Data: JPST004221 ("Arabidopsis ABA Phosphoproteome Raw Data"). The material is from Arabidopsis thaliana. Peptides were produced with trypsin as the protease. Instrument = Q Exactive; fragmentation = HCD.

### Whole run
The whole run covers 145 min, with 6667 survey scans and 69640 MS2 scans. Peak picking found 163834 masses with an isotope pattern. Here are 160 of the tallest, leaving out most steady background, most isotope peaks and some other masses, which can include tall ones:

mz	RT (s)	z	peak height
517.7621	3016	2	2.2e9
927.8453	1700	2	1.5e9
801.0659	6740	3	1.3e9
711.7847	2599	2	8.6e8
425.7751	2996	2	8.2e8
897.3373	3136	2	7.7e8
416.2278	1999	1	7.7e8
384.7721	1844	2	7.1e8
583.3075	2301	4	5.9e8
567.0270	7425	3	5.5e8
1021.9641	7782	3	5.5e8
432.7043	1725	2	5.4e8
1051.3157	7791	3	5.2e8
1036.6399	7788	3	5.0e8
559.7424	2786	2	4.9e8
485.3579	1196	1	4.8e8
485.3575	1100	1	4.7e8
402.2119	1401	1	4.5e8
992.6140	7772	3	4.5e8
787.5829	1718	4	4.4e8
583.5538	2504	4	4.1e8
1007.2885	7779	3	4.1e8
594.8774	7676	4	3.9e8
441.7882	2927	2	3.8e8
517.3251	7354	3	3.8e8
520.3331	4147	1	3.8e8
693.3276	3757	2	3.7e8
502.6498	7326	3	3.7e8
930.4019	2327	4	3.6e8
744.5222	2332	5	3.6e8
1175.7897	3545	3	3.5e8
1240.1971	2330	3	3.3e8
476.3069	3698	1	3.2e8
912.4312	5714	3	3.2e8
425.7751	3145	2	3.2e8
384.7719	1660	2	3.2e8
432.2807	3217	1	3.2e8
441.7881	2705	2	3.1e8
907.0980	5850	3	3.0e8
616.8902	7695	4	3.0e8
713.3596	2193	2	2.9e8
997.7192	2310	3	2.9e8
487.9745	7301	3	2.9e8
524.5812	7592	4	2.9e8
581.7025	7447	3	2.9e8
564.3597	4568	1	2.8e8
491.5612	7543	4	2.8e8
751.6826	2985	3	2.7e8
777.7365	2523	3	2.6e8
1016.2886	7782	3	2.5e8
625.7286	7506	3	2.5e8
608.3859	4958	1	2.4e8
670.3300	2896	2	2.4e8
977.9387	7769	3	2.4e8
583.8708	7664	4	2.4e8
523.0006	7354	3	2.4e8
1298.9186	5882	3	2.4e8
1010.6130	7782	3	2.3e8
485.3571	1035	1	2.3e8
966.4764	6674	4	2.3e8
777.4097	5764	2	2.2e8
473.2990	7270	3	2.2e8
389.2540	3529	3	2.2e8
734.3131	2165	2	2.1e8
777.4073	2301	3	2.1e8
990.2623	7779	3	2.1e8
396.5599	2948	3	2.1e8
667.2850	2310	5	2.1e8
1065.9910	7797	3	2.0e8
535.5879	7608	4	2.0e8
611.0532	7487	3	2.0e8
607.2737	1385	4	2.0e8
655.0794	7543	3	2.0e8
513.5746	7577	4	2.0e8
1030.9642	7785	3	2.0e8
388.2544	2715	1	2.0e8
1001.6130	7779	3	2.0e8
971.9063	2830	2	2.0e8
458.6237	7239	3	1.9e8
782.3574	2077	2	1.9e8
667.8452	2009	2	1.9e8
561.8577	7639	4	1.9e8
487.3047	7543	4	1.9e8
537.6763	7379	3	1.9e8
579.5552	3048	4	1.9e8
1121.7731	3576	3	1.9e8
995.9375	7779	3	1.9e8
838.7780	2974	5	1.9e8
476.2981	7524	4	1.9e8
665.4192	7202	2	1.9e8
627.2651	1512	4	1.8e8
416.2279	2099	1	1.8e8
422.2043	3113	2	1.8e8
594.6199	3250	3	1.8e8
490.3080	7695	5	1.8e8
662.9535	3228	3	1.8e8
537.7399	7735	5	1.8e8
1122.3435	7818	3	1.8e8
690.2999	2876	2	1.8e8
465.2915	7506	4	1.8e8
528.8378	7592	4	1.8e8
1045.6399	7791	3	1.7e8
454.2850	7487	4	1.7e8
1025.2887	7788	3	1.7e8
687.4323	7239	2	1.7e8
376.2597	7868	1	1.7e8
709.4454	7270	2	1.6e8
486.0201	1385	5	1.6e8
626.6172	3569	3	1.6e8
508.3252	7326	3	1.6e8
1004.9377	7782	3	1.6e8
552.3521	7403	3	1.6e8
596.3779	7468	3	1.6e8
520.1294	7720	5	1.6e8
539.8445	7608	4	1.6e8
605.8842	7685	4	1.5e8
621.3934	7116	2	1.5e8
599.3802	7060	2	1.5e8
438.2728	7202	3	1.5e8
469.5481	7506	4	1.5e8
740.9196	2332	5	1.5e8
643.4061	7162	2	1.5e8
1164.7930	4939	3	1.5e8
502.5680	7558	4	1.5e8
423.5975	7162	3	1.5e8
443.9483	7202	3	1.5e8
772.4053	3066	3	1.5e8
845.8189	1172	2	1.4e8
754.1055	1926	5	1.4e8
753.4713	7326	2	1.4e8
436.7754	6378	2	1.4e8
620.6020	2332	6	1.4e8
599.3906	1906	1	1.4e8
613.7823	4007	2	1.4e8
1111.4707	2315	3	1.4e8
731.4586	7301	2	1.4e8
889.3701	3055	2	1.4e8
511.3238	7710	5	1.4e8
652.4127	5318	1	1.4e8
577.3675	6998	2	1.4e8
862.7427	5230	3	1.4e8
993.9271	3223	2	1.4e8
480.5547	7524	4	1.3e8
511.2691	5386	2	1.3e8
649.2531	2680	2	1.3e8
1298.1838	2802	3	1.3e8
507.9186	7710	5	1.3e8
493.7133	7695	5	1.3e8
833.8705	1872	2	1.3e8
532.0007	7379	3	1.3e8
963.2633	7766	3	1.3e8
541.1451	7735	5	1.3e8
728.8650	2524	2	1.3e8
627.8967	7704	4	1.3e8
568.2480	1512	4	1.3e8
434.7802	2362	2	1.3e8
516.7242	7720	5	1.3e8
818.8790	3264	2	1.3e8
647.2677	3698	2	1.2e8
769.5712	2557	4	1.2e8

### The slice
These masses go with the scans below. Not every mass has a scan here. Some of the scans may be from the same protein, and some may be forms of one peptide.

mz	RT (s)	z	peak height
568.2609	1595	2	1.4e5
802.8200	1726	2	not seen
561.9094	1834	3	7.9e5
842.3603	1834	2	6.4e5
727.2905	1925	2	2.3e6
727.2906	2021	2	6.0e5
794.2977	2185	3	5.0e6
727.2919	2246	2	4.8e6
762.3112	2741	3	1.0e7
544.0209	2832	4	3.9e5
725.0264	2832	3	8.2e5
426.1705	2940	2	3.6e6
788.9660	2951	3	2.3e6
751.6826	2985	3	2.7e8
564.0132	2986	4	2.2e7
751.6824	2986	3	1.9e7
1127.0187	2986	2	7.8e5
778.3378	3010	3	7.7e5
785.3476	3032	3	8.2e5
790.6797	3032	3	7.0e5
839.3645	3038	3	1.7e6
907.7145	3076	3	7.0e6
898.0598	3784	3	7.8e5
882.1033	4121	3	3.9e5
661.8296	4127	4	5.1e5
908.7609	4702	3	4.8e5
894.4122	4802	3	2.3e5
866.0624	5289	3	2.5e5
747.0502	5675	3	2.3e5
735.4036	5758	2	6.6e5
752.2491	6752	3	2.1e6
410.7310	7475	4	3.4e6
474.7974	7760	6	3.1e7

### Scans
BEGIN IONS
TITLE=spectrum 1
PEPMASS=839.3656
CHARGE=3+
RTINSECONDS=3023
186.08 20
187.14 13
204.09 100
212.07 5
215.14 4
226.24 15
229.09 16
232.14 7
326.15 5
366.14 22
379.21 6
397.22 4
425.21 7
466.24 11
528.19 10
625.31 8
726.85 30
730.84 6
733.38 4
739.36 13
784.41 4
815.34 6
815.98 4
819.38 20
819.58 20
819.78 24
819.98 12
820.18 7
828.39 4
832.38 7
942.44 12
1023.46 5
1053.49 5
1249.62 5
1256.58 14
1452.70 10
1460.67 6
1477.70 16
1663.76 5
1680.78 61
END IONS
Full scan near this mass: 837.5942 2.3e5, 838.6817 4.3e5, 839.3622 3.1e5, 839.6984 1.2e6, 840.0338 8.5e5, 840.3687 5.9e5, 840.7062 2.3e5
Ranked matches: {"NNPVGDN[+1038.3751]STLSFGR": 0.90}
Protein: EP1-like glycoprotein 1 (At1g78820, Q9ZVA1)
Assigned peaks:
HexNAc-H2O: 186.08
int. TL-CO: 187.14
HexNAc: 204.09
b2-NH3: 212.07
int. TL: 215.14
b2: 229.09
y2: 232.14
b3: 326.15
HexHexNAc: 366.14
y3: 379.21
a4: 397.22
b4: 425.21
y4: 466.24
Hex2HexNAc: 528.19
y12 2+: 625.31
Y0 2+: 739.36
Y2 2+: 942.44
Y3 2+: 1023.46
y10: 1053.49
y12: 1249.62
Y0: 1477.70
Y1: 1680.78

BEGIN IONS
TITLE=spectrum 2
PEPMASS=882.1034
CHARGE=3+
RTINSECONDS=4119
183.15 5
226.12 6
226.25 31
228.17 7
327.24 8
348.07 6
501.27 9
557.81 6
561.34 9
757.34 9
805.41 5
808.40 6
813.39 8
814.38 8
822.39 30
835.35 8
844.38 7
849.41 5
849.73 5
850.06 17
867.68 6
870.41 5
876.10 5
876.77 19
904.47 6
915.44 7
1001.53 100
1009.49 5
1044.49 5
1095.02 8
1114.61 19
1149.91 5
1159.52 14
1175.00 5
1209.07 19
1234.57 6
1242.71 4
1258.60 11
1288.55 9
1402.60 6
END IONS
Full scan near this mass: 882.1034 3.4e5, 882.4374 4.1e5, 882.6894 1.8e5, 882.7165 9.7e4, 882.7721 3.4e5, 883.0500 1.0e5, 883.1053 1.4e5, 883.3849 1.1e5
Ranked matches: {"KVVEGDSAEEDENKLPVEDIVSSR": 0.99}
Protein: Translocase of chloroplast 159, chloroplastic (TOC159, O81283)
Assigned peaks:
b2: 228.17
b3: 327.24
y9 2+: 501.27
y10 2+: 557.81
y5: 561.34
b14-NH3 2+: 757.34
y7: 805.41
b15-H2O 2+: 813.39
b15 2+: 822.39
prec-H2O 3+: 876.10
y8: 904.47
b9: 915.44
y9: 1001.53
b10: 1044.49
y20 2+: 1095.02
y10: 1114.61
b11: 1159.52
y22 2+: 1209.07
y11: 1242.71
y23 2+: 1258.60
b12: 1288.55
b13: 1402.60

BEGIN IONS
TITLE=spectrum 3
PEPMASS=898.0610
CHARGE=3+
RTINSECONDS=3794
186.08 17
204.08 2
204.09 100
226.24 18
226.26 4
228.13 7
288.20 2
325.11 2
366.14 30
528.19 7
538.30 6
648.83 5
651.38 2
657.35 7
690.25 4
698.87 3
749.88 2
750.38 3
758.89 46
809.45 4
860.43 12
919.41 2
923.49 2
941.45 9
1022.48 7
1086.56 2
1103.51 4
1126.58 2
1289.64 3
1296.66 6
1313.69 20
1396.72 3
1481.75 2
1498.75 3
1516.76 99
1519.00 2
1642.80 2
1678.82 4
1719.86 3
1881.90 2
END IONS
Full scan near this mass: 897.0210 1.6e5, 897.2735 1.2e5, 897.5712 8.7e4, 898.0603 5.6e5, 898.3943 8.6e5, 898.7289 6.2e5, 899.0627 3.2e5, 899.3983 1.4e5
Ranked matches: {"INYN[+1378.4757]GTISYLR": 0.90}
Protein: EP1-like glycoprotein 1 (At1g78820, Q9ZVA1) (or a close relative)
Assigned peaks:
HexNAc-H2O: 186.08
HexNAc: 204.09
b2: 228.13
y2: 288.20
HexHexNAc: 366.14
Hex2HexNAc: 528.19
y4: 538.30
y5: 651.38
Y0 2+: 657.35
Y1 2+: 758.89
y7: 809.45
Y2 2+: 860.43
y8: 923.49
Y3 2+: 941.45
Y4 2+: 1022.48
y9: 1086.56
Y5 2+: 1103.51
Y0: 1313.69
Y1: 1516.76
Y2: 1719.86
Y3: 1881.90

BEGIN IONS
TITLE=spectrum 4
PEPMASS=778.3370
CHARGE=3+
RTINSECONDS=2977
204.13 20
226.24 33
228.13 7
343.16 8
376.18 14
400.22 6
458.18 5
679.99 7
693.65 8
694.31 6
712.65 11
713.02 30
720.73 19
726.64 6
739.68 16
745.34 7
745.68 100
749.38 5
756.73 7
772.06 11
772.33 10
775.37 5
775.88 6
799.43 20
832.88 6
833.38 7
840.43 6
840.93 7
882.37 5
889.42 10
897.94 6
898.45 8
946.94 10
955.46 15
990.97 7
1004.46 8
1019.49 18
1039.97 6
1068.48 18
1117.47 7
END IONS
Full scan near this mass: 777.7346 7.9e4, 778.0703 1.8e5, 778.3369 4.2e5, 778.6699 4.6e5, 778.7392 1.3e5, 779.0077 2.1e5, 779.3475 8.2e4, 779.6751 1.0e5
Ranked matches: {"VGADDLS[+79.9663]DS[+79.9663]EKEKPNLVGDGK": 0.99}
Protein: Translocase of chloroplast 159, chloroplastic (TOC159, O81283)
Assigned peaks:
y2: 204.13
b3: 228.13
b4: 343.16
y4: 376.18
y8 2+: 400.22
b5: 458.18
prec-H3PO4 3+: 745.68
y14-H3PO4 2+: 749.38
prec-H2O 3+: 772.33
y8: 799.43
y15-H3PO4 2+: 832.88
y15-H3PO4 2+ isotope: 833.38
y16-H3PO4 2+: 889.42
y17-H3PO4 2+: 946.94
y18-H3PO4 2+: 1004.46
y19-H3PO4 2+: 1039.97
y20-H3PO4 2+: 1068.48
y20 2+: 1117.47

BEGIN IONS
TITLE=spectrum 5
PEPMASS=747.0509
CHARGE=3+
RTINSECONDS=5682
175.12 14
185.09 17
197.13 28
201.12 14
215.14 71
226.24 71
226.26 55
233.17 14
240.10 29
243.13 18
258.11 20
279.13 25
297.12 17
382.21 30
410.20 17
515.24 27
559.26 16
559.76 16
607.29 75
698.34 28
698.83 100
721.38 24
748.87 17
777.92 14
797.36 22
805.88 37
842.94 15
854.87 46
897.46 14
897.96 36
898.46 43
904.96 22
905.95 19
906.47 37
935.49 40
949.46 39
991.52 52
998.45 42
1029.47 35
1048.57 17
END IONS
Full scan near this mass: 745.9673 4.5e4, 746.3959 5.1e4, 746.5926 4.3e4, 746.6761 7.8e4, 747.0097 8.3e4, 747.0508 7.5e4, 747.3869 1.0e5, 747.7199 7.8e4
Ranked matches: {"EQGIQEIHQQIGEVNEIFK": 0.90}
Protein: Syntaxin-22 (SYP22, P93654)
Assigned peaks:
b2-H2O: 240.10
b2: 258.11
b3-H2O: 297.12
b4-H2O: 410.20
y12 2+: 721.38
y13 2+: 777.92
y15-H2O 2+: 897.46
y15-NH3 2+: 897.96
y15-NH3 2+ isotope: 898.46
y15 2+: 906.47
y8: 935.49
y17 2+: 991.52
y9: 1048.57

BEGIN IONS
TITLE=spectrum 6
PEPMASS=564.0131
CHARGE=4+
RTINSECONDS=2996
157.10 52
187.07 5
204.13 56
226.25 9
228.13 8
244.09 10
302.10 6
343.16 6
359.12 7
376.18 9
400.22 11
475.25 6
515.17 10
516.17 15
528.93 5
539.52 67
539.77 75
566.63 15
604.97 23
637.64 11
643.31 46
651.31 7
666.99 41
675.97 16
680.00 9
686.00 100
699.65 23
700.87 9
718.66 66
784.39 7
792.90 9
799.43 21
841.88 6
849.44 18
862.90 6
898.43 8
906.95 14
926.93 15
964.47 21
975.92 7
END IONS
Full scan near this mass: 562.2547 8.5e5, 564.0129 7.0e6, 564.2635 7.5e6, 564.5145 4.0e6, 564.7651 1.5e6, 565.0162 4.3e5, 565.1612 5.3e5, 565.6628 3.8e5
Relative to scan 4, the neutral mass is about 79.97 Da lighter. Shared peaks include scan 4's b3, b4, y2, y4, y8 and y8 2+.
Ranked matches: {"VGADDLS[+79.9663]DSEKEKPNLVGDGK": 0.80, "VGADDLSDS[+79.9663]EKEKPNLVGDGK": 0.15}
Protein: Translocase of chloroplast 159, chloroplastic (TOC159, O81283)
Assigned peaks (top candidate):
b2: 157.10
int. AD: 187.07
y2: 204.13
b3: 228.13
int. GAD: 244.09
int. ADD: 302.10
b4: 343.16
int. GADD: 359.12
y4: 376.18
y8 2+: 400.22
y5: 475.25
prec-H3PO4 4+: 539.52
prec-H3PO4 4+ isotope: 539.77
y18 3+: 675.97
y19 3+: 699.65
y13 2+: 700.87
y20 3+: 718.66
y15-H3PO4 2+: 792.90
y8: 799.43
y15 2+: 841.88
y16-H3PO4 2+: 849.44
y16 2+: 898.43
y17-H3PO4 2+: 906.95
y18-H3PO4 2+: 964.47

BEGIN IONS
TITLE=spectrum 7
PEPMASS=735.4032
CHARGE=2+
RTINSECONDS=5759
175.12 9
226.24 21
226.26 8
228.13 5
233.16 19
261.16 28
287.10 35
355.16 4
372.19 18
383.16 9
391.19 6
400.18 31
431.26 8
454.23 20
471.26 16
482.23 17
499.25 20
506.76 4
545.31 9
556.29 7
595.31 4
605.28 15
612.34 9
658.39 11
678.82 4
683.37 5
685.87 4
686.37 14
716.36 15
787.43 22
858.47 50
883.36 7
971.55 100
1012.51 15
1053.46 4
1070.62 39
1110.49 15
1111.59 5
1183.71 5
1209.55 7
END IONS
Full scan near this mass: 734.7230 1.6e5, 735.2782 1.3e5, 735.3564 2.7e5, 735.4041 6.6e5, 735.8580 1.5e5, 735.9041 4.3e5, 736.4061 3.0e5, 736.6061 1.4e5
Ranked matches: {"N[+0.9840]GNLVLAELNGQVK": 0.65, "NGN[+0.9840]LVLAELNGQVK": 0.30}
Protein: EP1-like glycoprotein 1 (At1g78820, Q9ZVA1)
Assigned peaks (top candidate):
int. NL: 228.13
b3: 287.10
a4: 372.19
b4-NH3: 383.16
b4: 400.18
y4: 431.26
a5: 471.26
b5-NH3: 482.23
b5: 499.25
y5: 545.31
b6-NH3: 595.31
b6: 612.34
y6: 658.39
b7: 683.37
y7: 787.43
y8: 858.47
y9: 971.55
y10: 1070.62
y11: 1183.71

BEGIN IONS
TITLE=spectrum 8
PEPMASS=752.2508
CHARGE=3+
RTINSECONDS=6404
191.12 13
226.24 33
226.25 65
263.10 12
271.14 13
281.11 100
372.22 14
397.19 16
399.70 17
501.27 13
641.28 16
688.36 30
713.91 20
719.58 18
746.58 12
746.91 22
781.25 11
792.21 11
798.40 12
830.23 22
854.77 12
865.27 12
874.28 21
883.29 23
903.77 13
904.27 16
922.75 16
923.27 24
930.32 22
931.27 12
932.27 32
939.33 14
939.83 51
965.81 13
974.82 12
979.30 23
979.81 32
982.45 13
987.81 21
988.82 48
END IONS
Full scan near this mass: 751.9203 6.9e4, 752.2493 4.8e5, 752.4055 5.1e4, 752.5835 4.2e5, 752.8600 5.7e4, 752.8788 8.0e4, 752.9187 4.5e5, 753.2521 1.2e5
Ranked matches: no reliable match

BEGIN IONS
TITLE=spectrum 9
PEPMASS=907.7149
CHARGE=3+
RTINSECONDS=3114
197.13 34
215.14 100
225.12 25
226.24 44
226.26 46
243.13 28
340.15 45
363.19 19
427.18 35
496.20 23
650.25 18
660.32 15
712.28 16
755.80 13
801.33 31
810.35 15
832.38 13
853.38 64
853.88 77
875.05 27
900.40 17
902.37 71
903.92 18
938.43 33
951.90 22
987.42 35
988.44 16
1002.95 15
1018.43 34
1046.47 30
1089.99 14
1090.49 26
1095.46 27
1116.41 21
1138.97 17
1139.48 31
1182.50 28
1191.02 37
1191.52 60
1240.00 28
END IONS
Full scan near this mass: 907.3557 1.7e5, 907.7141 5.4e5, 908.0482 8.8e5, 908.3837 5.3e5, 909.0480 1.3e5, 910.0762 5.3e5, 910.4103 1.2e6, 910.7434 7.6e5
Ranked matches: {"ELDSSSEAVSGNSDKVGADDLS[+79.9663]DSEK": 0.85}
Protein: Translocase of chloroplast 159, chloroplastic (TOC159, O81283)
Assigned peaks:
a2: 215.14
b2-H2O: 225.12
b2: 243.13
b3-H2O: 340.15
y3: 363.19
b4-H2O: 427.18
y6-H3PO4: 660.32
b8-H2O: 801.33
y17-H3PO4 2+: 853.38
y17-H3PO4 2+ isotope: 853.88
prec-H3PO4 3+: 875.05
b9-H2O: 900.40
y17 2+: 902.37
y19-H3PO4 2+: 938.43
y18 2+: 951.90
y19 2+: 987.42
y20-H3PO4 2+: 1002.95
y10-H3PO4: 1018.43
y21-H3PO4 2+: 1046.47
y22-H3PO4 2+: 1089.99
y22-H3PO4 2+ isotope: 1090.49
y21 2+: 1095.46
y10: 1116.41
y22 2+: 1138.97
y22 2+ isotope: 1139.48
y23 2+: 1182.50
y24-H3PO4 2+: 1191.02
y24-H3PO4 2+ isotope: 1191.52
y24 2+: 1240.00

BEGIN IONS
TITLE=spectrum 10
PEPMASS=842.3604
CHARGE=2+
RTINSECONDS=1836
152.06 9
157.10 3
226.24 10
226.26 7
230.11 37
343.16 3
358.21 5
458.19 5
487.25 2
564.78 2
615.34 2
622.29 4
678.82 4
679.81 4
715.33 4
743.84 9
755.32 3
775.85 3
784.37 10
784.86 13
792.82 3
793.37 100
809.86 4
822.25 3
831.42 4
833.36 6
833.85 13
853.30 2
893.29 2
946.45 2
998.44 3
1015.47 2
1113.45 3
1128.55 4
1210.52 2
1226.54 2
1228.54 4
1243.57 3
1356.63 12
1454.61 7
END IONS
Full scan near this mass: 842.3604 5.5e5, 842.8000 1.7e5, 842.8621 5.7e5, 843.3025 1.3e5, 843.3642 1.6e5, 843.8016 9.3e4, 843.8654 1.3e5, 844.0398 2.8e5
Relative to scan 4, this peptide measures about 649.28 Da lighter. Recurring here: that scan's b4 and b5. Moved by the same mass, divided by the ion's charge: scan 4's y20 2+ to 792.82 (y14 2+ here).
Ranked matches: {"VGADDLS[+79.9663]DSEKEKPN": 0.99}
Protein: Translocase of chloroplast 159, chloroplastic (TOC159, O81283)
Assigned peaks:
b2: 157.10
y2: 230.11
b4: 343.16
y3: 358.21
b5: 458.19
y4: 487.25
y10-H3PO4 2+: 564.78
y5: 615.34
y11-H3PO4 2+: 622.29
b13-H3PO4 2+: 678.82
y12-H3PO4 2+: 679.81
y13-H3PO4 2+: 715.33
y14-H3PO4 2+: 743.84
b8-H3PO4: 755.32
y14 2+: 792.82
prec-H3PO4 2+: 793.37
y7: 831.42
prec-H2O 2+: 833.36
prec-NH3 2+: 833.85
b8: 853.30
y8: 946.45
y9-H3PO4: 1015.47
y9: 1113.45
y10-H3PO4: 1128.55
y10: 1226.54
b12-H3PO4: 1228.54
y11-H3PO4: 1243.57
b13-H3PO4: 1356.63
b13: 1454.61

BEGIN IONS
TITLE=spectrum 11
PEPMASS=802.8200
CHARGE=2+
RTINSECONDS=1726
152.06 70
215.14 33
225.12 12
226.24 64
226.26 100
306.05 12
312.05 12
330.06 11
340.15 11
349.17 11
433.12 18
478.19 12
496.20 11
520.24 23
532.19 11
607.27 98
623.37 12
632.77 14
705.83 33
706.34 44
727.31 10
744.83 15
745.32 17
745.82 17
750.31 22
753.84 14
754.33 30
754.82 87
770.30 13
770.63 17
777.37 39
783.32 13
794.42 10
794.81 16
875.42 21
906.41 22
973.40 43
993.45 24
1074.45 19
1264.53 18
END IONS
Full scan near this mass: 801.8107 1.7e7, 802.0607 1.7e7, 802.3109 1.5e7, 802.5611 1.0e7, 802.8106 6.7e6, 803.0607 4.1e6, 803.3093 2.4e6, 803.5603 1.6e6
Ranked matches: {"ELDS[+79.9663]SSEAVSGNSDK": 0.65, "ELDSS[+79.9663]SEAVSGNSDK": 0.30}
Protein: Translocase of chloroplast 159, chloroplastic (TOC159, O81283)
Assigned peaks (top candidate):
a2: 215.14
b2-H2O: 225.12
b3-H2O: 340.15
y3: 349.17
y5: 520.24
y6: 607.27
y13-H3PO4 2+: 632.77
y7: 706.34
prec-H3PO4 2+: 753.84
y8: 777.37
y9: 906.41
y10: 993.45
y13-H3PO4: 1264.53

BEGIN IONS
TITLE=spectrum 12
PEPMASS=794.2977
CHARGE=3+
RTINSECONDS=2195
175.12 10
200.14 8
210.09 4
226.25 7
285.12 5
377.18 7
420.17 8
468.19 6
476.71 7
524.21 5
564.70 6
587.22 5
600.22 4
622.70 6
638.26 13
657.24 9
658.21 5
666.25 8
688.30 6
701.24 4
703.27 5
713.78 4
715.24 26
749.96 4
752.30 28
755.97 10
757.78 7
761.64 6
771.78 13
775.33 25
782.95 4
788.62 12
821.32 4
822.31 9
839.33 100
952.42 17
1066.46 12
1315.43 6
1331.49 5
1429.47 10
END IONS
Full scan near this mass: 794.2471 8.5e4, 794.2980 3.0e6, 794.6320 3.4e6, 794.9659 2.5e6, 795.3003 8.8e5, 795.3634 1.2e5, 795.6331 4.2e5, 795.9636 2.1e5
Ranked matches: {"AS[+79.9663]SGIEAHS[+79.9663]DEANISNNM[+15.9949]SDR": 0.50, "ASS[+79.9663]GIEAHS[+79.9663]DEANISNNM[+15.9949]SDR": 0.45}
Protein: Translocase of chloroplast 159, chloroplastic (TOC159, O81283)
Assigned peaks (top candidate):
y1: 175.12
b4-H3PO4: 285.12
y3: 377.18
y7 2+: 420.17
y8 2+: 476.71
y4: 524.21
b11 2+: 622.70
y5: 638.26
b12 2+: 658.21
b13-H3PO4 2+: 666.25
y6-CH4SO: 688.30
b13 2+: 715.24
y6: 752.30
prec-H3PO4 3+: 761.64
b14 2+: 771.78
y7-CH4SO: 775.33
prec-NH3 3+: 788.62
y7-H2O: 821.32
y7-NH3: 822.31
y7: 839.33
y8: 952.42
y9: 1066.46
b12: 1315.43
b13-H3PO4: 1331.49
b13: 1429.47

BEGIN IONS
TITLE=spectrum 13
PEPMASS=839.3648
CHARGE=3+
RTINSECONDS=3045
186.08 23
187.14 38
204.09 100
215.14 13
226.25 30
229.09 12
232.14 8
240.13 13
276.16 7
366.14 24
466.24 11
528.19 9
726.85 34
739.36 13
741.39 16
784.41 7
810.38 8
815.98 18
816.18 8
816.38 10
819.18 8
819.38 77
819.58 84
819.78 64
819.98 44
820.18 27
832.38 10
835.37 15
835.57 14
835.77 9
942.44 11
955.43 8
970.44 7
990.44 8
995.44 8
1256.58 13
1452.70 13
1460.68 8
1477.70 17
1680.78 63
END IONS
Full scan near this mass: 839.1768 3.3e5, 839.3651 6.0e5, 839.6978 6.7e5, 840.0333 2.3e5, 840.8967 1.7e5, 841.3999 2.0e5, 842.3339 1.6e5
Ranked matches: {"NNPVGDNSTLSFGR plus an N-glycan near 1038 Da; its composition is open": 0.90}
Protein: EP1-like glycoprotein 1 (At1g78820, Q9ZVA1)
Assigned peaks:
HexNAc-H2O: 186.08
HexNAc: 204.09
b2: 229.09
y2: 232.14
HexHexNAc: 366.14
y4: 466.24
Hex2HexNAc: 528.19
Y0 2+: 739.36
Y2 2+: 942.44
b10-NH3: 995.44
Y0: 1477.70
Y1: 1680.78

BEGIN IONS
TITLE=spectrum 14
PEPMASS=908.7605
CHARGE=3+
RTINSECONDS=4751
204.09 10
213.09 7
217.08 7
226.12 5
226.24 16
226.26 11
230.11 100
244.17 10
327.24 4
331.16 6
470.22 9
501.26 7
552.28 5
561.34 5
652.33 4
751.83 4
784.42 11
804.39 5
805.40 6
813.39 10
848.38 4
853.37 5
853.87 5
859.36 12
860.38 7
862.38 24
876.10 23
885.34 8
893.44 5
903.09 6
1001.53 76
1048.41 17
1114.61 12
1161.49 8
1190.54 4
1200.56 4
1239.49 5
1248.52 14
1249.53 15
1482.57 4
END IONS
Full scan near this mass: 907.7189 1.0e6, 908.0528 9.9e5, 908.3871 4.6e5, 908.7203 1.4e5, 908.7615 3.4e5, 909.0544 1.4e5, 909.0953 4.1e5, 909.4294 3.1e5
Relative to scan 2, the neutral mass is about 79.97 Da heavier. Shared peaks include that scan's b3, y5, y7, y9, y9 2+ and y10. Moved by the same mass, divided by the ion's charge: scan 2's b11 to 1239.49, b13 to 1482.57, b15 2+ to 862.38.
Ranked matches: {"KVVEGDS[+79.9663]AEEDENKLPVEDIVSSR": 0.90}
Protein: Translocase of chloroplast 159, chloroplastic (TOC159, O81283)
Assigned peaks:
b3: 327.24
y9 2+: 501.26
y5: 561.34
y7: 805.40
b15-H3PO4 2+: 813.39
b15-H2O 2+: 853.37
b15-NH3 2+: 853.87
b15 2+: 862.38
prec-H3PO4 3+: 876.10
prec-NH3 3+: 903.09
y9: 1001.53
y10: 1114.61
y21-H2O 2+: 1190.54
b11: 1239.49
b13: 1482.57

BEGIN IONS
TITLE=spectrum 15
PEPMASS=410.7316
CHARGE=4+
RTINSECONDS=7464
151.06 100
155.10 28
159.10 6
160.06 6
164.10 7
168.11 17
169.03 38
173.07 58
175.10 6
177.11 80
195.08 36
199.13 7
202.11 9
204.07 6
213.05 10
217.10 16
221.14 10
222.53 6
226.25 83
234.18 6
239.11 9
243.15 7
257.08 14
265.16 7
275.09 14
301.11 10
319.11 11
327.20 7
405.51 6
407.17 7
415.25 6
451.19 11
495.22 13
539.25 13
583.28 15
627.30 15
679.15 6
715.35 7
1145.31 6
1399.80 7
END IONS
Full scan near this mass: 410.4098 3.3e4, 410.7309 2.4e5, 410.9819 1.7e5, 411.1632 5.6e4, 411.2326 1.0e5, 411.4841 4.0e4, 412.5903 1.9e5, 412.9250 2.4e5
Ranked matches: no confident match

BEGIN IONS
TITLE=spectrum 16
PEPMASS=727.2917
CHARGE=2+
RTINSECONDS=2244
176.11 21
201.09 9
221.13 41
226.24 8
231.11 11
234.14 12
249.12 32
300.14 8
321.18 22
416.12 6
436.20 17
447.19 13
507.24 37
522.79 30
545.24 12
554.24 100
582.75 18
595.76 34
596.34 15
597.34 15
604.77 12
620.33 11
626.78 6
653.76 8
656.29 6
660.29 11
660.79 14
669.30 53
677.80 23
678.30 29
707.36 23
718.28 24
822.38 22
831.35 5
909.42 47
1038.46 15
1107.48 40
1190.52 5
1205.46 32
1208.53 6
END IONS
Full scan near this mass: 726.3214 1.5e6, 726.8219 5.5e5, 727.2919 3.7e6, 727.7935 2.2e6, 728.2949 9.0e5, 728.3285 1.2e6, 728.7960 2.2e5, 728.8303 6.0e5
Ranked matches: {"FTS[+79.9663]ESDSIADSSK": 0.99}
Protein: Translocase of chloroplast 159, chloroplastic (TOC159, O81283)
Assigned peaks:
a2: 221.13
b2-H2O: 231.11
y2: 234.14
b2: 249.12
y3: 321.18
b3: 416.12
y4: 436.20
b4-H3PO4: 447.19
y5: 507.24
y11-H3PO4 2+: 554.24
y12-H3PO4 2+: 604.77
y6: 620.33
y12 2+: 653.76
prec-H3PO4 2+: 678.30
y7: 707.36
prec-H2O 2+: 718.28
y8: 822.38
y9: 909.42
y10: 1038.46
y11-H3PO4: 1107.48
y11: 1205.46
y12-H3PO4: 1208.53

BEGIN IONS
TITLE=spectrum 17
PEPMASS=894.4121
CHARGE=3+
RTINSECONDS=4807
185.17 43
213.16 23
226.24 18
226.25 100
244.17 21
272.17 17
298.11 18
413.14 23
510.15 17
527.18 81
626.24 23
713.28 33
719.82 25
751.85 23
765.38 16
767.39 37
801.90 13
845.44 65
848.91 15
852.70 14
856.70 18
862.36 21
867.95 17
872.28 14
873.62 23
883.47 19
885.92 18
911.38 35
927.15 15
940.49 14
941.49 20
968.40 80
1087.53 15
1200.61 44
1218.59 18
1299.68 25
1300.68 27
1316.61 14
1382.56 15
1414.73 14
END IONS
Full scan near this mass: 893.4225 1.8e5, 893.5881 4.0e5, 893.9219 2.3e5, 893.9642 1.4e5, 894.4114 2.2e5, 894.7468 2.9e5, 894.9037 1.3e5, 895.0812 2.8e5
Ranked matches: {"IVGVEHFTGPYVNDGQGPTSVNDC[+47.9847]K": 0.90}
Protein: EP1-like glycoprotein 1 (At1g78820, Q9ZVA1) (or a close relative)
Assigned peaks:
a2: 185.17
b2: 213.16
y2: 298.11
y3: 413.14
y4-NH3: 510.15
y4: 527.18
y5: 626.24
y6: 713.28
b16-NH3 2+: 848.91
y16-H2O 2+: 862.36
b8: 883.47
b17 2+: 885.92
y8: 911.38
b9: 940.49
y9: 968.40
b11: 1200.61
b12: 1299.68
b12 isotope: 1300.68
y13: 1382.56

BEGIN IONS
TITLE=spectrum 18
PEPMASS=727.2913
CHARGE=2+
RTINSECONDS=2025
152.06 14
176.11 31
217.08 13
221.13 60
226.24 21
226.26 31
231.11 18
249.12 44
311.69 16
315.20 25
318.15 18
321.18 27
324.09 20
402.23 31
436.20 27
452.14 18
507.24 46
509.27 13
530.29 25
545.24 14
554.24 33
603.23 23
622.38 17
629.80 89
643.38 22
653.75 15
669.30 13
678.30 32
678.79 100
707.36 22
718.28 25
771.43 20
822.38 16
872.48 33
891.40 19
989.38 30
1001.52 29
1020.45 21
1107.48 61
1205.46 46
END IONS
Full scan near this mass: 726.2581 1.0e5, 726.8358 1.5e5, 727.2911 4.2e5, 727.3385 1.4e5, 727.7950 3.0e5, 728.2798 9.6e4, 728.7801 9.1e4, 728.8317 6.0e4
Same precursor as scan 16, but 4 min earlier. A modification may sit on another residue here, which would move the fragments between the two sites. Shared peaks include scan 16's b2, y3, y4, y5, y7, y8, y11 and y12 2+.
Ranked matches: {"FTSES[+79.9663]DSIADSSK": 0.98}
Protein: Translocase of chloroplast 159, chloroplastic (TOC159, O81283)
Assigned peaks:
int. SE: 217.08
a2: 221.13
b2-H2O: 231.11
b2: 249.12
b3-H2O: 318.15
y3: 321.18
y4: 436.20
y5: 507.24
y11-H3PO4 2+: 554.24
y11 2+: 603.23
y12 2+: 653.75
prec-H3PO4 2+: 678.30
y7: 707.36
prec-H2O 2+: 718.28
y8: 822.38
y9-H3PO4: 891.40
y9: 989.38
y10-H3PO4: 1020.45
y11-H3PO4: 1107.48
y11: 1205.46

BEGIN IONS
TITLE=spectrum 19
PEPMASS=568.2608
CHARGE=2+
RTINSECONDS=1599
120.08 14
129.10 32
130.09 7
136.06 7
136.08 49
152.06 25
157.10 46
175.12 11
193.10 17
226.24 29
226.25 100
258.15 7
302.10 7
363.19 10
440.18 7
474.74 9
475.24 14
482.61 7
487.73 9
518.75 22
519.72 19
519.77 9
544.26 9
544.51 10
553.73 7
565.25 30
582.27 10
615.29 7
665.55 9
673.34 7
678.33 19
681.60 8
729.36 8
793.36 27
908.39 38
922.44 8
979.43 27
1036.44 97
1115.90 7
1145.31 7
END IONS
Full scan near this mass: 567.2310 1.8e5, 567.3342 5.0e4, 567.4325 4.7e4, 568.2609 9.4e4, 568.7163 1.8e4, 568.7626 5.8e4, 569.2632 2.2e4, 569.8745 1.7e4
Against scan 10, the neutral mass is about 548.20 Da lighter. Shared peaks include scan 10's b2. Moved by the same mass: that scan's y9 to 565.25 (y5 here), y10 to 678.33 (y6 here).
Ranked matches: {"VGADDLSDSEK": 0.99}
Protein: Translocase of chloroplast 159, chloroplastic (TOC159, O81283)
Assigned peaks:
a2: 129.10
y1-NH3: 130.09
b2: 157.10
y2-H2O: 258.15
int. ADD: 302.10
y3: 363.19
b5-H2O: 440.18
y5: 565.25
y6: 678.33
y7: 793.36
y8: 908.39
y9: 979.43
y10: 1036.44

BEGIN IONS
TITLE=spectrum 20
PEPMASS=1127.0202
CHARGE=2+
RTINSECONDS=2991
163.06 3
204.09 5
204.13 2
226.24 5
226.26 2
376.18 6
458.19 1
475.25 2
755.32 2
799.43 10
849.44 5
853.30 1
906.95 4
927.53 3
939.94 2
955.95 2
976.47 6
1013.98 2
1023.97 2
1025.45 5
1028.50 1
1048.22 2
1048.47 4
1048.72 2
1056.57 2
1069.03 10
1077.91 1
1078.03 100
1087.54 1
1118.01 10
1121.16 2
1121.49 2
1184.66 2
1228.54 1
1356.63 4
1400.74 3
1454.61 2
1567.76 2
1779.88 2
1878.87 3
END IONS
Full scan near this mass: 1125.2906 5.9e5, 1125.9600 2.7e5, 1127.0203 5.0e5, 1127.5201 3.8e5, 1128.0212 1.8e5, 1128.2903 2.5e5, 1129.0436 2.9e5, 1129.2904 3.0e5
Relative to scan 4, this peptide measures about 79.96 Da lighter. Recurring here: that scan's b5, y2, y4 and y8.
Ranked matches: {"VGADDLS[+79.9663]DSEKEKPNLVGDGK": 0.99}
Protein: Translocase of chloroplast 159, chloroplastic (TOC159, O81283)
Assigned peaks:
y2: 204.13
y4: 376.18
b5: 458.19
y5: 475.25
b8-H3PO4: 755.32
y8: 799.43
y16-H3PO4 2+: 849.44
b8: 853.30
y17-H3PO4 2+: 906.95
y9: 927.53
y17 2+: 955.95
b19-H3PO4 2+: 976.47
b19 2+: 1025.45
y20-H3PO4 2+: 1028.50
y10: 1056.57
prec-H3PO4 2+: 1078.03
prec-H2O 2+: 1118.01
y11: 1184.66
b12-H3PO4: 1228.54
b13-H3PO4: 1356.63
y13: 1400.74
b13: 1454.61
b17-H3PO4: 1779.88

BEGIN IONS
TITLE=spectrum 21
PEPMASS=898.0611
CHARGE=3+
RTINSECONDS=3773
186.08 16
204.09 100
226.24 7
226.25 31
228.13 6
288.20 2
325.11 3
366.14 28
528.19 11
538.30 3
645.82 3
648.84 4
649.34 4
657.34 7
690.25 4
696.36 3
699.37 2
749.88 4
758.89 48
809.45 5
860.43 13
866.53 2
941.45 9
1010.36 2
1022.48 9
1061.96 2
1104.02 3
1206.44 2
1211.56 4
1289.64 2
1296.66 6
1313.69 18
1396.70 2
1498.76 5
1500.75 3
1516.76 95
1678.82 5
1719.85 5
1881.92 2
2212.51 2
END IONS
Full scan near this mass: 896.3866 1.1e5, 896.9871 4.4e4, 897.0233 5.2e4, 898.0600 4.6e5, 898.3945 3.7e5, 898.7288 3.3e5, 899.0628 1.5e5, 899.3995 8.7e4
Ranked matches: {"INYN[+1378.4757]GTISYLR": 0.90}
Protein: EP1-like glycoprotein 1 (At1g78820, Q9ZVA1) (or a close relative)
Assigned peaks:
HexNAc-H2O: 186.08
HexNAc: 204.09
b2: 228.13
y2: 288.20
HexHexNAc: 366.14
Hex2HexNAc: 528.19
y4: 538.30
Y0 2+: 657.34
Y1 2+: 758.89
y7: 809.45
Y2 2+: 860.43
Y3 2+: 941.45
Y4 2+: 1022.48
Y0: 1313.69
Y1: 1516.76
Y2: 1719.85
Y3: 1881.92

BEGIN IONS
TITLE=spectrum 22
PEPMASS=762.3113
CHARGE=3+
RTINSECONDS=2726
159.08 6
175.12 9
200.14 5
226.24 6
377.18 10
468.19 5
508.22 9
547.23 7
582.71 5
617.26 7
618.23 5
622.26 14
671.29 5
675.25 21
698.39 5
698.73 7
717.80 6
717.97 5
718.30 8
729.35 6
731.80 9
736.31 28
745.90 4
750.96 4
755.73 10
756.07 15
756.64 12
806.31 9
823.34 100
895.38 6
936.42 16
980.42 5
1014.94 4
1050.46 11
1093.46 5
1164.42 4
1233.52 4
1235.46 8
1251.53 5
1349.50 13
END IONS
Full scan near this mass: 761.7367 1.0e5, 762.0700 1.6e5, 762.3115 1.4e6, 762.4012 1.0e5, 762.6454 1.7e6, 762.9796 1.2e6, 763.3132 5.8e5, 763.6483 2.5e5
Ranked matches: {"ASS[+79.9663]GIEAHSDEANISNNMSDR": 0.90, "ASSGIEAHS[+79.9663]DEANISNNMSDR": 0.05}
Protein: Translocase of chloroplast 159, chloroplastic (TOC159, O81283)
Assigned peaks (top candidate):
b2: 159.08
y1: 175.12
y3: 377.18
y4: 508.22
b11 2+: 582.71
y11-NH3 2+: 617.26
b12 2+: 618.23
y5: 622.26
b13 2+: 675.25
y13-H2O 2+: 717.80
y13-H2O 2+ isotope: 718.30
b14 2+: 731.80
y6: 736.31
prec-NH3 3+: 756.64
y7-NH3: 806.31
y7: 823.34
y16 2+: 895.38
y8: 936.42
y18 2+: 980.42
y19-H3PO4 2+: 1014.94
y9: 1050.46
b11: 1164.42
y11-NH3: 1233.52
b12: 1235.46
b13-H3PO4: 1251.53
b13: 1349.50

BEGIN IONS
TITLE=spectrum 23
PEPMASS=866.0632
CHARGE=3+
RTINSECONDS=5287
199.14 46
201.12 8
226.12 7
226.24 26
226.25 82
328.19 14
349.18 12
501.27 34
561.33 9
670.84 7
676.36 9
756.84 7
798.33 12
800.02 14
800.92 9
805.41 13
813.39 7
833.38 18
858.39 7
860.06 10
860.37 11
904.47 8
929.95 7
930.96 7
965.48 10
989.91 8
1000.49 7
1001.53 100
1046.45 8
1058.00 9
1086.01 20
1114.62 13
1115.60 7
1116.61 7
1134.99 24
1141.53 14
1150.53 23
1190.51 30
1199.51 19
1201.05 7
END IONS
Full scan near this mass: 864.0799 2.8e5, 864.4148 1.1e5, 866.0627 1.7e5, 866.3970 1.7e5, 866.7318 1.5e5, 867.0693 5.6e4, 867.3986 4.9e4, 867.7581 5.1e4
Against scan 14, the neutral mass is about 128.09 Da lighter. The peaks in common include scan 14's y5, y7, y9, y9 2+ and y10. Moved by the same mass, divided by the ion's charge: scan 14's b3 to 199.14 (b2 here), b15 2+ to 798.33 (b14 2+ here).
Ranked matches: {"VVEGDS[+79.9663]AEEDENKLPVEDIVSSR": 0.99}
Protein: Translocase of chloroplast 159, chloroplastic (TOC159, O81283)
Assigned peaks:
b2: 199.14
b3: 328.19
y3: 349.18
y9 2+: 501.27
y5: 561.33
y6: 676.36
b14 2+: 798.33
y21 3+: 800.02
y14 2+: 800.92
y7: 805.41
prec-H2O 3+: 860.06
y8: 904.47
y16 2+: 929.95
y17 2+: 965.48
y9: 1001.53
y20-H3PO4 2+: 1086.01
y10: 1114.62
y20 2+: 1134.99
y21-H3PO4 2+: 1150.53
y21-H2O 2+: 1190.51
y21 2+: 1199.51

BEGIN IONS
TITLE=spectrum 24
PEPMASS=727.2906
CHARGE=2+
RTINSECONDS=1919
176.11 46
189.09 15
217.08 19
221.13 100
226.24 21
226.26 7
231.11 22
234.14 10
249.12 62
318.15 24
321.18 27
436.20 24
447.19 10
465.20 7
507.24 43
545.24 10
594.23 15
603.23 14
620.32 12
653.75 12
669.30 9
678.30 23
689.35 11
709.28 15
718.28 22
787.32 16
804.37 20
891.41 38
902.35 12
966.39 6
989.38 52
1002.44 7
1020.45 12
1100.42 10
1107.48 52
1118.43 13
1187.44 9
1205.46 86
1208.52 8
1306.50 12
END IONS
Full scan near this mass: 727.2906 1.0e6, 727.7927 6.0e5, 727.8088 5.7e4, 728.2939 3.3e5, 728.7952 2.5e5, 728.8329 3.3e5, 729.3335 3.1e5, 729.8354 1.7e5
Same precursor as scan 18, but 2 min earlier. A modification may sit on another residue here, which would move the fragments between the two sites. Shared peaks include scan 18's b2, y3, y4, y5, y9, y11, y11 2+ and y12 2+.
Ranked matches: {"FTSESDS[+79.9663]IADSSK": 0.99}
Protein: Translocase of chloroplast 159, chloroplastic (TOC159, O81283)
Assigned peaks:
int. TS: 189.09
int. SE: 217.08
a2: 221.13
b2-H2O: 231.11
y2: 234.14
b2: 249.12
b3-H2O: 318.15
y3: 321.18
y4: 436.20
b4-H2O: 447.19
b4: 465.20
y5: 507.24
y11-H2O 2+: 594.23
y11 2+: 603.23
y6: 620.32
y12 2+: 653.75
prec-H3PO4 2+: 678.30
y7-H3PO4: 689.35
prec-H2O 2+: 718.28
y7: 787.32
y8-H3PO4: 804.37
y9-H3PO4: 891.41
y8: 902.35
y9: 989.38
y10-H3PO4: 1020.45
y10-H2O: 1100.42
y11-H3PO4: 1107.48
y10: 1118.43
y11-H2O: 1187.44
y11: 1205.46
y12-H3PO4: 1208.52
y12: 1306.50

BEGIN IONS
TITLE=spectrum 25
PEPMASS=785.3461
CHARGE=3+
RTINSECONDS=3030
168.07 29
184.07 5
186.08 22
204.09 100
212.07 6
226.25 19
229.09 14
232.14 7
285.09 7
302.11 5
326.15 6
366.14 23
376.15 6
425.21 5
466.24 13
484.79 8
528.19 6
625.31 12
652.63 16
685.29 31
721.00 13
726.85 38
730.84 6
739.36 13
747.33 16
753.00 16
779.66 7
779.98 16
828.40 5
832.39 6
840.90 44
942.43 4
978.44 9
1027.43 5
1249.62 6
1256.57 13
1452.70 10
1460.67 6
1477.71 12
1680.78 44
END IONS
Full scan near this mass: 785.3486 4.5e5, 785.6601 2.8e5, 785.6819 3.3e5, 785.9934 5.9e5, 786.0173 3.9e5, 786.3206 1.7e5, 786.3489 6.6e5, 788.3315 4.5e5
Ranked matches: {"NNPVGDN[+876.3223]STLSFGR": 0.90}
Protein: EP1-like glycoprotein 1 (At1g78820, Q9ZVA1)
Assigned peaks:
HexNAc-2H2O: 168.07
HexNAc-H2O: 186.08
HexNAc: 204.09
b2-NH3: 212.07
b2: 229.09
y2: 232.14
b3: 326.15
HexHexNAc: 366.14
b4: 425.21
y4: 466.24
Hex2HexNAc: 528.19
y12 2+: 625.31
Y0 2+: 739.36
Y1 2+: 840.90
Y2 2+: 942.43
y12: 1249.62
Y0: 1477.71
Y1: 1680.78

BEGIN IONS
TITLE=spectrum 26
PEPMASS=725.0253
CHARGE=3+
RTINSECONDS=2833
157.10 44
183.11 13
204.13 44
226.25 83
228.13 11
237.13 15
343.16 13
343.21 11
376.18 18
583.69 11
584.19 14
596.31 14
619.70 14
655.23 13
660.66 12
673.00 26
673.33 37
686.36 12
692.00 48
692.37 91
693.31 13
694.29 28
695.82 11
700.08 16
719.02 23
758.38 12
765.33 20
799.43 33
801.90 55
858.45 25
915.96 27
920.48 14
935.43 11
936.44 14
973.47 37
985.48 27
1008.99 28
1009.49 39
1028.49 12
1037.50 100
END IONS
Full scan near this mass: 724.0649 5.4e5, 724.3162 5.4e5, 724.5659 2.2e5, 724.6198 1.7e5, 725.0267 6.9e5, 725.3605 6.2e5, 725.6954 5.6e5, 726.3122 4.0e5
Relative to scan 20, this peptide measures about 79.97 Da lighter. Recurring here: that scan's y2, y4 and y8. Shifted by that mass, divided by the ion's charge: that scan's b19 2+ to 985.48, y17 2+ to 915.96.
Ranked matches: {"VGADDLSDSEKEKPNLVGDGK": 0.99}
Protein: Translocase of chloroplast 159, chloroplastic (TOC159, O81283)
Assigned peaks:
b2: 157.10
y2: 204.13
b3: 228.13
b4: 343.16
y4: 376.18
y19 3+: 673.00
y19 3+ isotope: 673.33
y20 3+: 692.00
prec-H2O 3+: 719.02
y14 2+: 758.38
y8: 799.43
y15 2+: 801.90
y16 2+: 858.45
y17 2+: 915.96
y18 2+: 973.47
b19 2+: 985.48
y19 2+: 1008.99
y19 2+ isotope: 1009.49
y20-H2O 2+: 1028.49
y20 2+: 1037.50

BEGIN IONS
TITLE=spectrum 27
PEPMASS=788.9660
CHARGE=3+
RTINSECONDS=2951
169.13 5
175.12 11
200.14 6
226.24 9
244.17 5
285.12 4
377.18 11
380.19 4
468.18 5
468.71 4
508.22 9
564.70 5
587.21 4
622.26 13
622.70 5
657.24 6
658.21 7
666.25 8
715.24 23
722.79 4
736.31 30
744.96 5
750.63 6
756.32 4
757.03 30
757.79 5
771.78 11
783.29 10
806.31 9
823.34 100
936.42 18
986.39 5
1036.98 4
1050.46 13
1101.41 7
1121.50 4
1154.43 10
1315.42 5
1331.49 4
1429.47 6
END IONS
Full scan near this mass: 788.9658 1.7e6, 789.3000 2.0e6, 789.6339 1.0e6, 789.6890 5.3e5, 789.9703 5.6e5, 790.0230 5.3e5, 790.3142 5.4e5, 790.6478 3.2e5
Ranked matches: {"AS[+79.9663]SGIEAHS[+79.9663]DEANISNNMSDR": 0.45, "ASS[+79.9663]GIEAHS[+79.9663]DEANISNNMSDR": 0.40, "AS[+79.9663]S[+79.9663]GIEAHSDEANISNNMSDR": 0.10}
Protein: Translocase of chloroplast 159, chloroplastic (TOC159, O81283)
Assigned peaks (top candidate):
y1: 175.12
b4-H3PO4: 285.12
y3: 377.18
y8 2+: 468.71
y4: 508.22
y5: 622.26
b11 2+: 622.70
b12 2+: 658.21
b13-H3PO4 2+: 666.25
b13 2+: 715.24
b14-H3PO4 2+: 722.79
y6: 736.31
y13-H2O 2+: 757.79
b14 2+: 771.78
prec-NH3 3+: 783.29
y7-NH3: 806.31
y7: 823.34
y8: 936.42
y9: 1050.46
y10: 1121.50
b12: 1315.42
b13-H3PO4: 1331.49
b13: 1429.47

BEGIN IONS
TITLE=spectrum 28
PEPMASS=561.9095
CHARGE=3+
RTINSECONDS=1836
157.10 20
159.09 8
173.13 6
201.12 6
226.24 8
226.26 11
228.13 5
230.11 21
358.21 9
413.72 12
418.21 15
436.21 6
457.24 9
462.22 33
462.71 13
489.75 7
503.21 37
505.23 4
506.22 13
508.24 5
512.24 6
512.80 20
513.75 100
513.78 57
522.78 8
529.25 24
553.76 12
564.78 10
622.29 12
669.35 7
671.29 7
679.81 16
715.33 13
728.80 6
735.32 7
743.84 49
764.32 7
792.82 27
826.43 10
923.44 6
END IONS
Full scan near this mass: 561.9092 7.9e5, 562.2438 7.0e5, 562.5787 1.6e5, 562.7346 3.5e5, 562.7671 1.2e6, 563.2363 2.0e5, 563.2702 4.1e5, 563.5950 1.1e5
Same neutral mass as scan 10, at another charge and at about the same time. Shared peaks include scan 10's b2, y2, y3 and y14 2+.
Ranked matches: {"VGADDLS[+79.9663]DSEKEKPN": 0.55, "VGADDLSDS[+79.9663]EKEKPN": 0.45}
Protein: Translocase of chloroplast 159, chloroplastic (TOC159, O81283)
Assigned peaks (top candidate):
b2: 157.10
b3: 228.13
y2: 230.11
y3: 358.21
y9-H3PO4 2+: 508.24
prec-H3PO4 3+: 529.25
y10-H3PO4 2+: 564.78
y11-H3PO4 2+: 622.29
y11 2+: 671.29
y12-H3PO4 2+: 679.81
y13-H3PO4 2+: 715.33
y12 2+: 728.80
y14-H3PO4 2+: 743.84
y13 2+: 764.32
y14 2+: 792.82

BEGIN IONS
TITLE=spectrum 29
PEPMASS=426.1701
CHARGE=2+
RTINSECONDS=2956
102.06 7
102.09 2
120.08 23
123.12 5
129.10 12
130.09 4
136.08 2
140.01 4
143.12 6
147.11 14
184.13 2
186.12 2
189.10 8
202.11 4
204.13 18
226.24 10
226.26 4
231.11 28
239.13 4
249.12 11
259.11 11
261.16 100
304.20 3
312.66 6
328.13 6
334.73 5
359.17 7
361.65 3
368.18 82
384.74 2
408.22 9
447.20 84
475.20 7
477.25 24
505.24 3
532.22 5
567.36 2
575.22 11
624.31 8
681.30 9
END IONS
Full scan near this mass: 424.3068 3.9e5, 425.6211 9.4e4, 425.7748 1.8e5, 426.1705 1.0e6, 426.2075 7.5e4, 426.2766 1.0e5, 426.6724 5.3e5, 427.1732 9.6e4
Ranked matches: {"EFS[+79.9663]FGGK": 0.99}
Protein: Translocase of chloroplast 159, chloroplastic (TOC159, O81283)
Assigned peaks:
a1: 102.06
immonium F: 120.08
y1-H2O: 129.10
y1-NH3: 130.09
y1: 147.11
y2-H2O: 186.12
y2: 204.13
y5-H3PO4 2+: 239.13
a2: 249.12
b2-H2O: 259.11
y3: 261.16
y6-H3PO4 2+: 312.66
y6 2+: 361.65
y4: 408.22
y5-H3PO4: 477.25
y5: 575.22
y6-H3PO4: 624.31

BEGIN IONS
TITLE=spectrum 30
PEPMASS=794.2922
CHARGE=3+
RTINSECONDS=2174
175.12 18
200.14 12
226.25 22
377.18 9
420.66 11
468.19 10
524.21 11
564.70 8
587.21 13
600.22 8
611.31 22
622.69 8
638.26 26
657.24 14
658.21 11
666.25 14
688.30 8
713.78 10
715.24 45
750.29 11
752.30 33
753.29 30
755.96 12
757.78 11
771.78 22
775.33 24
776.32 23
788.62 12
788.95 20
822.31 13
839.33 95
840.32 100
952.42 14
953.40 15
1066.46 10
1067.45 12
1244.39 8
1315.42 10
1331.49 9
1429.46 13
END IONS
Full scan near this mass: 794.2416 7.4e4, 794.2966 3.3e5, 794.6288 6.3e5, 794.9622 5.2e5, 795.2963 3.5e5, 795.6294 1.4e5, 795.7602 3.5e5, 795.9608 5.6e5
Ranked matches: {"AS[+79.9663]SGIEAHS[+79.9663]DEANISNNM[+15.9949]SDR": 0.40, "ASS[+79.9663]GIEAHS[+79.9663]DEANISNNM[+15.9949]SDR": 0.30, "AS[+79.9663]S[+79.9663]GIEAHSDEANISNNM[+15.9949]SDR": 0.20}
Protein: Translocase of chloroplast 159, chloroplastic (TOC159, O81283)
Assigned peaks (top candidate):
y1: 175.12
y3: 377.18
y4: 524.21
b11 2+: 622.69
y5: 638.26
b12 2+: 658.21
b13-H3PO4 2+: 666.25
y6-CH4SO: 688.30
b13 2+: 715.24
y6: 752.30
b14 2+: 771.78
y7-CH4SO: 775.33
prec-NH3 3+: 788.62
prec-NH3 3+ isotope: 788.95
y7-NH3: 822.31
y7: 839.33
y8: 952.42
y9: 1066.46
b11: 1244.39
b12: 1315.42
b13-H3PO4: 1331.49
b13: 1429.46

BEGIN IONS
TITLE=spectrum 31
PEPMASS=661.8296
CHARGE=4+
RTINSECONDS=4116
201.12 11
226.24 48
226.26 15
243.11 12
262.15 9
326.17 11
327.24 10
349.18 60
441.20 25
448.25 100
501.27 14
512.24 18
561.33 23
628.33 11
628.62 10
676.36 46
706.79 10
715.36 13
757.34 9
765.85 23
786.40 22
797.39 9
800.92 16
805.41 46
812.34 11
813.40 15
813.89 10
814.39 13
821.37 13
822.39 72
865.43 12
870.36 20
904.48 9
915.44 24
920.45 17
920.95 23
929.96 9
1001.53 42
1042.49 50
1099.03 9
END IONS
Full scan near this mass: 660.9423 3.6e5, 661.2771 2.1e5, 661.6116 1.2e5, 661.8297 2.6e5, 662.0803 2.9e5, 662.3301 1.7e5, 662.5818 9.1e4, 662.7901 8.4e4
The same neutral mass as scan 2, at another charge and at about the same time. Recurring here: scan 2's b3, b9, b15 2+, y5, y7, y8, y9 and y9 2+.
Ranked matches: {"KVVEGDSAEEDENKLPVEDIVSSR": 0.99}
Protein: Translocase of chloroplast 159, chloroplastic (TOC159, O81283)
Assigned peaks:
y2: 262.15
int. PVE: 326.17
b3: 327.24
y3: 349.18
int. PVED: 441.20
y4: 448.25
y9 2+: 501.27
y5: 561.33
b6: 628.33
y6: 676.36
b7: 715.36
b14-NH3 2+: 757.34
b14 2+: 765.85
b8: 786.40
y14 2+: 800.92
y7: 805.41
b15 2+: 822.39
y15 2+: 865.43
y8: 904.48
b9: 915.44
b17 2+: 920.45
y16-H2O 2+: 920.95
y16 2+: 929.96
y9: 1001.53
b19 2+: 1042.49
b20 2+: 1099.03

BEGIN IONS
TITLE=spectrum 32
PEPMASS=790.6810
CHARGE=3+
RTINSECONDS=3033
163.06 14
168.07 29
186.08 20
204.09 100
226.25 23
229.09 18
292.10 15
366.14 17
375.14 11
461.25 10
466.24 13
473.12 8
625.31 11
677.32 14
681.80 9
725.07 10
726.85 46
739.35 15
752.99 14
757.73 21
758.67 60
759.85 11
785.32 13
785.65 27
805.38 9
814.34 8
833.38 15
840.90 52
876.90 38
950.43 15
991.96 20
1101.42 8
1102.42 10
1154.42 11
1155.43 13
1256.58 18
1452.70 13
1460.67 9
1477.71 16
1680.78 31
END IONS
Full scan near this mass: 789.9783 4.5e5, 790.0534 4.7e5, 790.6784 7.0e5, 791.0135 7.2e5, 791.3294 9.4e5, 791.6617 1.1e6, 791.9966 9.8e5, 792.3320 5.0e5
Ranked matches: unassigned

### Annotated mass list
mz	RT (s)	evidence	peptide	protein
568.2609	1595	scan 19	VGADDLSDSEK	TOC159
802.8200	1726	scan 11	ELDS[+79.9663]SSEAVSGNSDK (site uncertain)	TOC159
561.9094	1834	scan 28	VGADDLS[+79.9663]DSEKEKPN (site uncertain)	TOC159
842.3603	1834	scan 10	VGADDLS[+79.9663]DSEKEKPN	TOC159
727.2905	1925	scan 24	FTSESDS[+79.9663]IADSSK	TOC159
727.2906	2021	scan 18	FTSES[+79.9663]DSIADSSK	TOC159
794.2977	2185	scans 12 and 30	AS[+79.9663]SGIEAHS[+79.9663]DEANISNNM[+15.9949]SDR (site uncertain)	TOC159
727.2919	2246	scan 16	FTS[+79.9663]ESDSIADSSK	TOC159
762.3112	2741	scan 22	ASS[+79.9663]GIEAHSDEANISNNMSDR (site uncertain)	TOC159
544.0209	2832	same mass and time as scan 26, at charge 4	VGADDLSDSEKEKPNLVGDGK	TOC159
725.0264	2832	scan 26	VGADDLSDSEKEKPNLVGDGK	TOC159
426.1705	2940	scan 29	EFS[+79.9663]FGGK	TOC159
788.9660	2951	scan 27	AS[+79.9663]SGIEAHS[+79.9663]DEANISNNMSDR (site uncertain)	TOC159
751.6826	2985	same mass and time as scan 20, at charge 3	VGADDLS[+79.9663]DSEKEKPNLVGDGK	TOC159
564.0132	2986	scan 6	VGADDLS[+79.9663]DSEKEKPNLVGDGK (site uncertain)	TOC159
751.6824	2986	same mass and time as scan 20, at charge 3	VGADDLS[+79.9663]DSEKEKPNLVGDGK	TOC159
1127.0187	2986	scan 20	VGADDLS[+79.9663]DSEKEKPNLVGDGK	TOC159
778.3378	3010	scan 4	VGADDLS[+79.9663]DS[+79.9663]EKEKPNLVGDGK	TOC159
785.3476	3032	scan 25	NNPVGDN[+876.3223]STLSFGR	At1g78820
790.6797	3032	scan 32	unassigned	-
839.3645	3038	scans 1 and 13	NNPVGDN[+1038.3751]STLSFGR	At1g78820
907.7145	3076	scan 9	ELDSSSEAVSGNSDKVGADDLS[+79.9663]DSEK	TOC159
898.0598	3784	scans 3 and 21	INYN[+1378.4757]GTISYLR	At1g78820 (or a close relative)
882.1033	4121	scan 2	KVVEGDSAEEDENKLPVEDIVSSR	TOC159
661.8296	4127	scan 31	KVVEGDSAEEDENKLPVEDIVSSR	TOC159
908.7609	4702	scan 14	KVVEGDS[+79.9663]AEEDENKLPVEDIVSSR	TOC159
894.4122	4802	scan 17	IVGVEHFTGPYVNDGQGPTSVNDC[+47.9847]K	At1g78820 (or a close relative)
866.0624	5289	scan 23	VVEGDS[+79.9663]AEEDENKLPVEDIVSSR	TOC159
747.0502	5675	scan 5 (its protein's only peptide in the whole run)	EQGIQEIHQQIGEVNEIFK	SYP22 (rests on one peptide)
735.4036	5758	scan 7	N[+0.9840]GNLVLAELNGQVK (site uncertain)	At1g78820
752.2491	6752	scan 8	unassigned	-
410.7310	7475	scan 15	unassigned	-
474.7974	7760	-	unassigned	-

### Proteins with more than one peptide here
- Scans 1, 3, 7, 13, 17, 21 and 25: 4 peptides of EP1-like glycoprotein 1 (At1g78820, Q9ZVA1). These scans cover residues 100-127, 286-296 and 387-411 of its 455 residues. 2 of the peptides could also come from a close relative.
- Scans 2, 4, 6, 9, 10, 11, 12, 14, 16, 18, 19, 20, 22, 23, 24, 26, 27, 28, 29, 30 and 31: 10 peptides of Translocase of chloroplast 159, chloroplastic (TOC159, O81283). These scans cover residues 50-85, 299-311, 583-613 and 657-677 of its 1503 residues.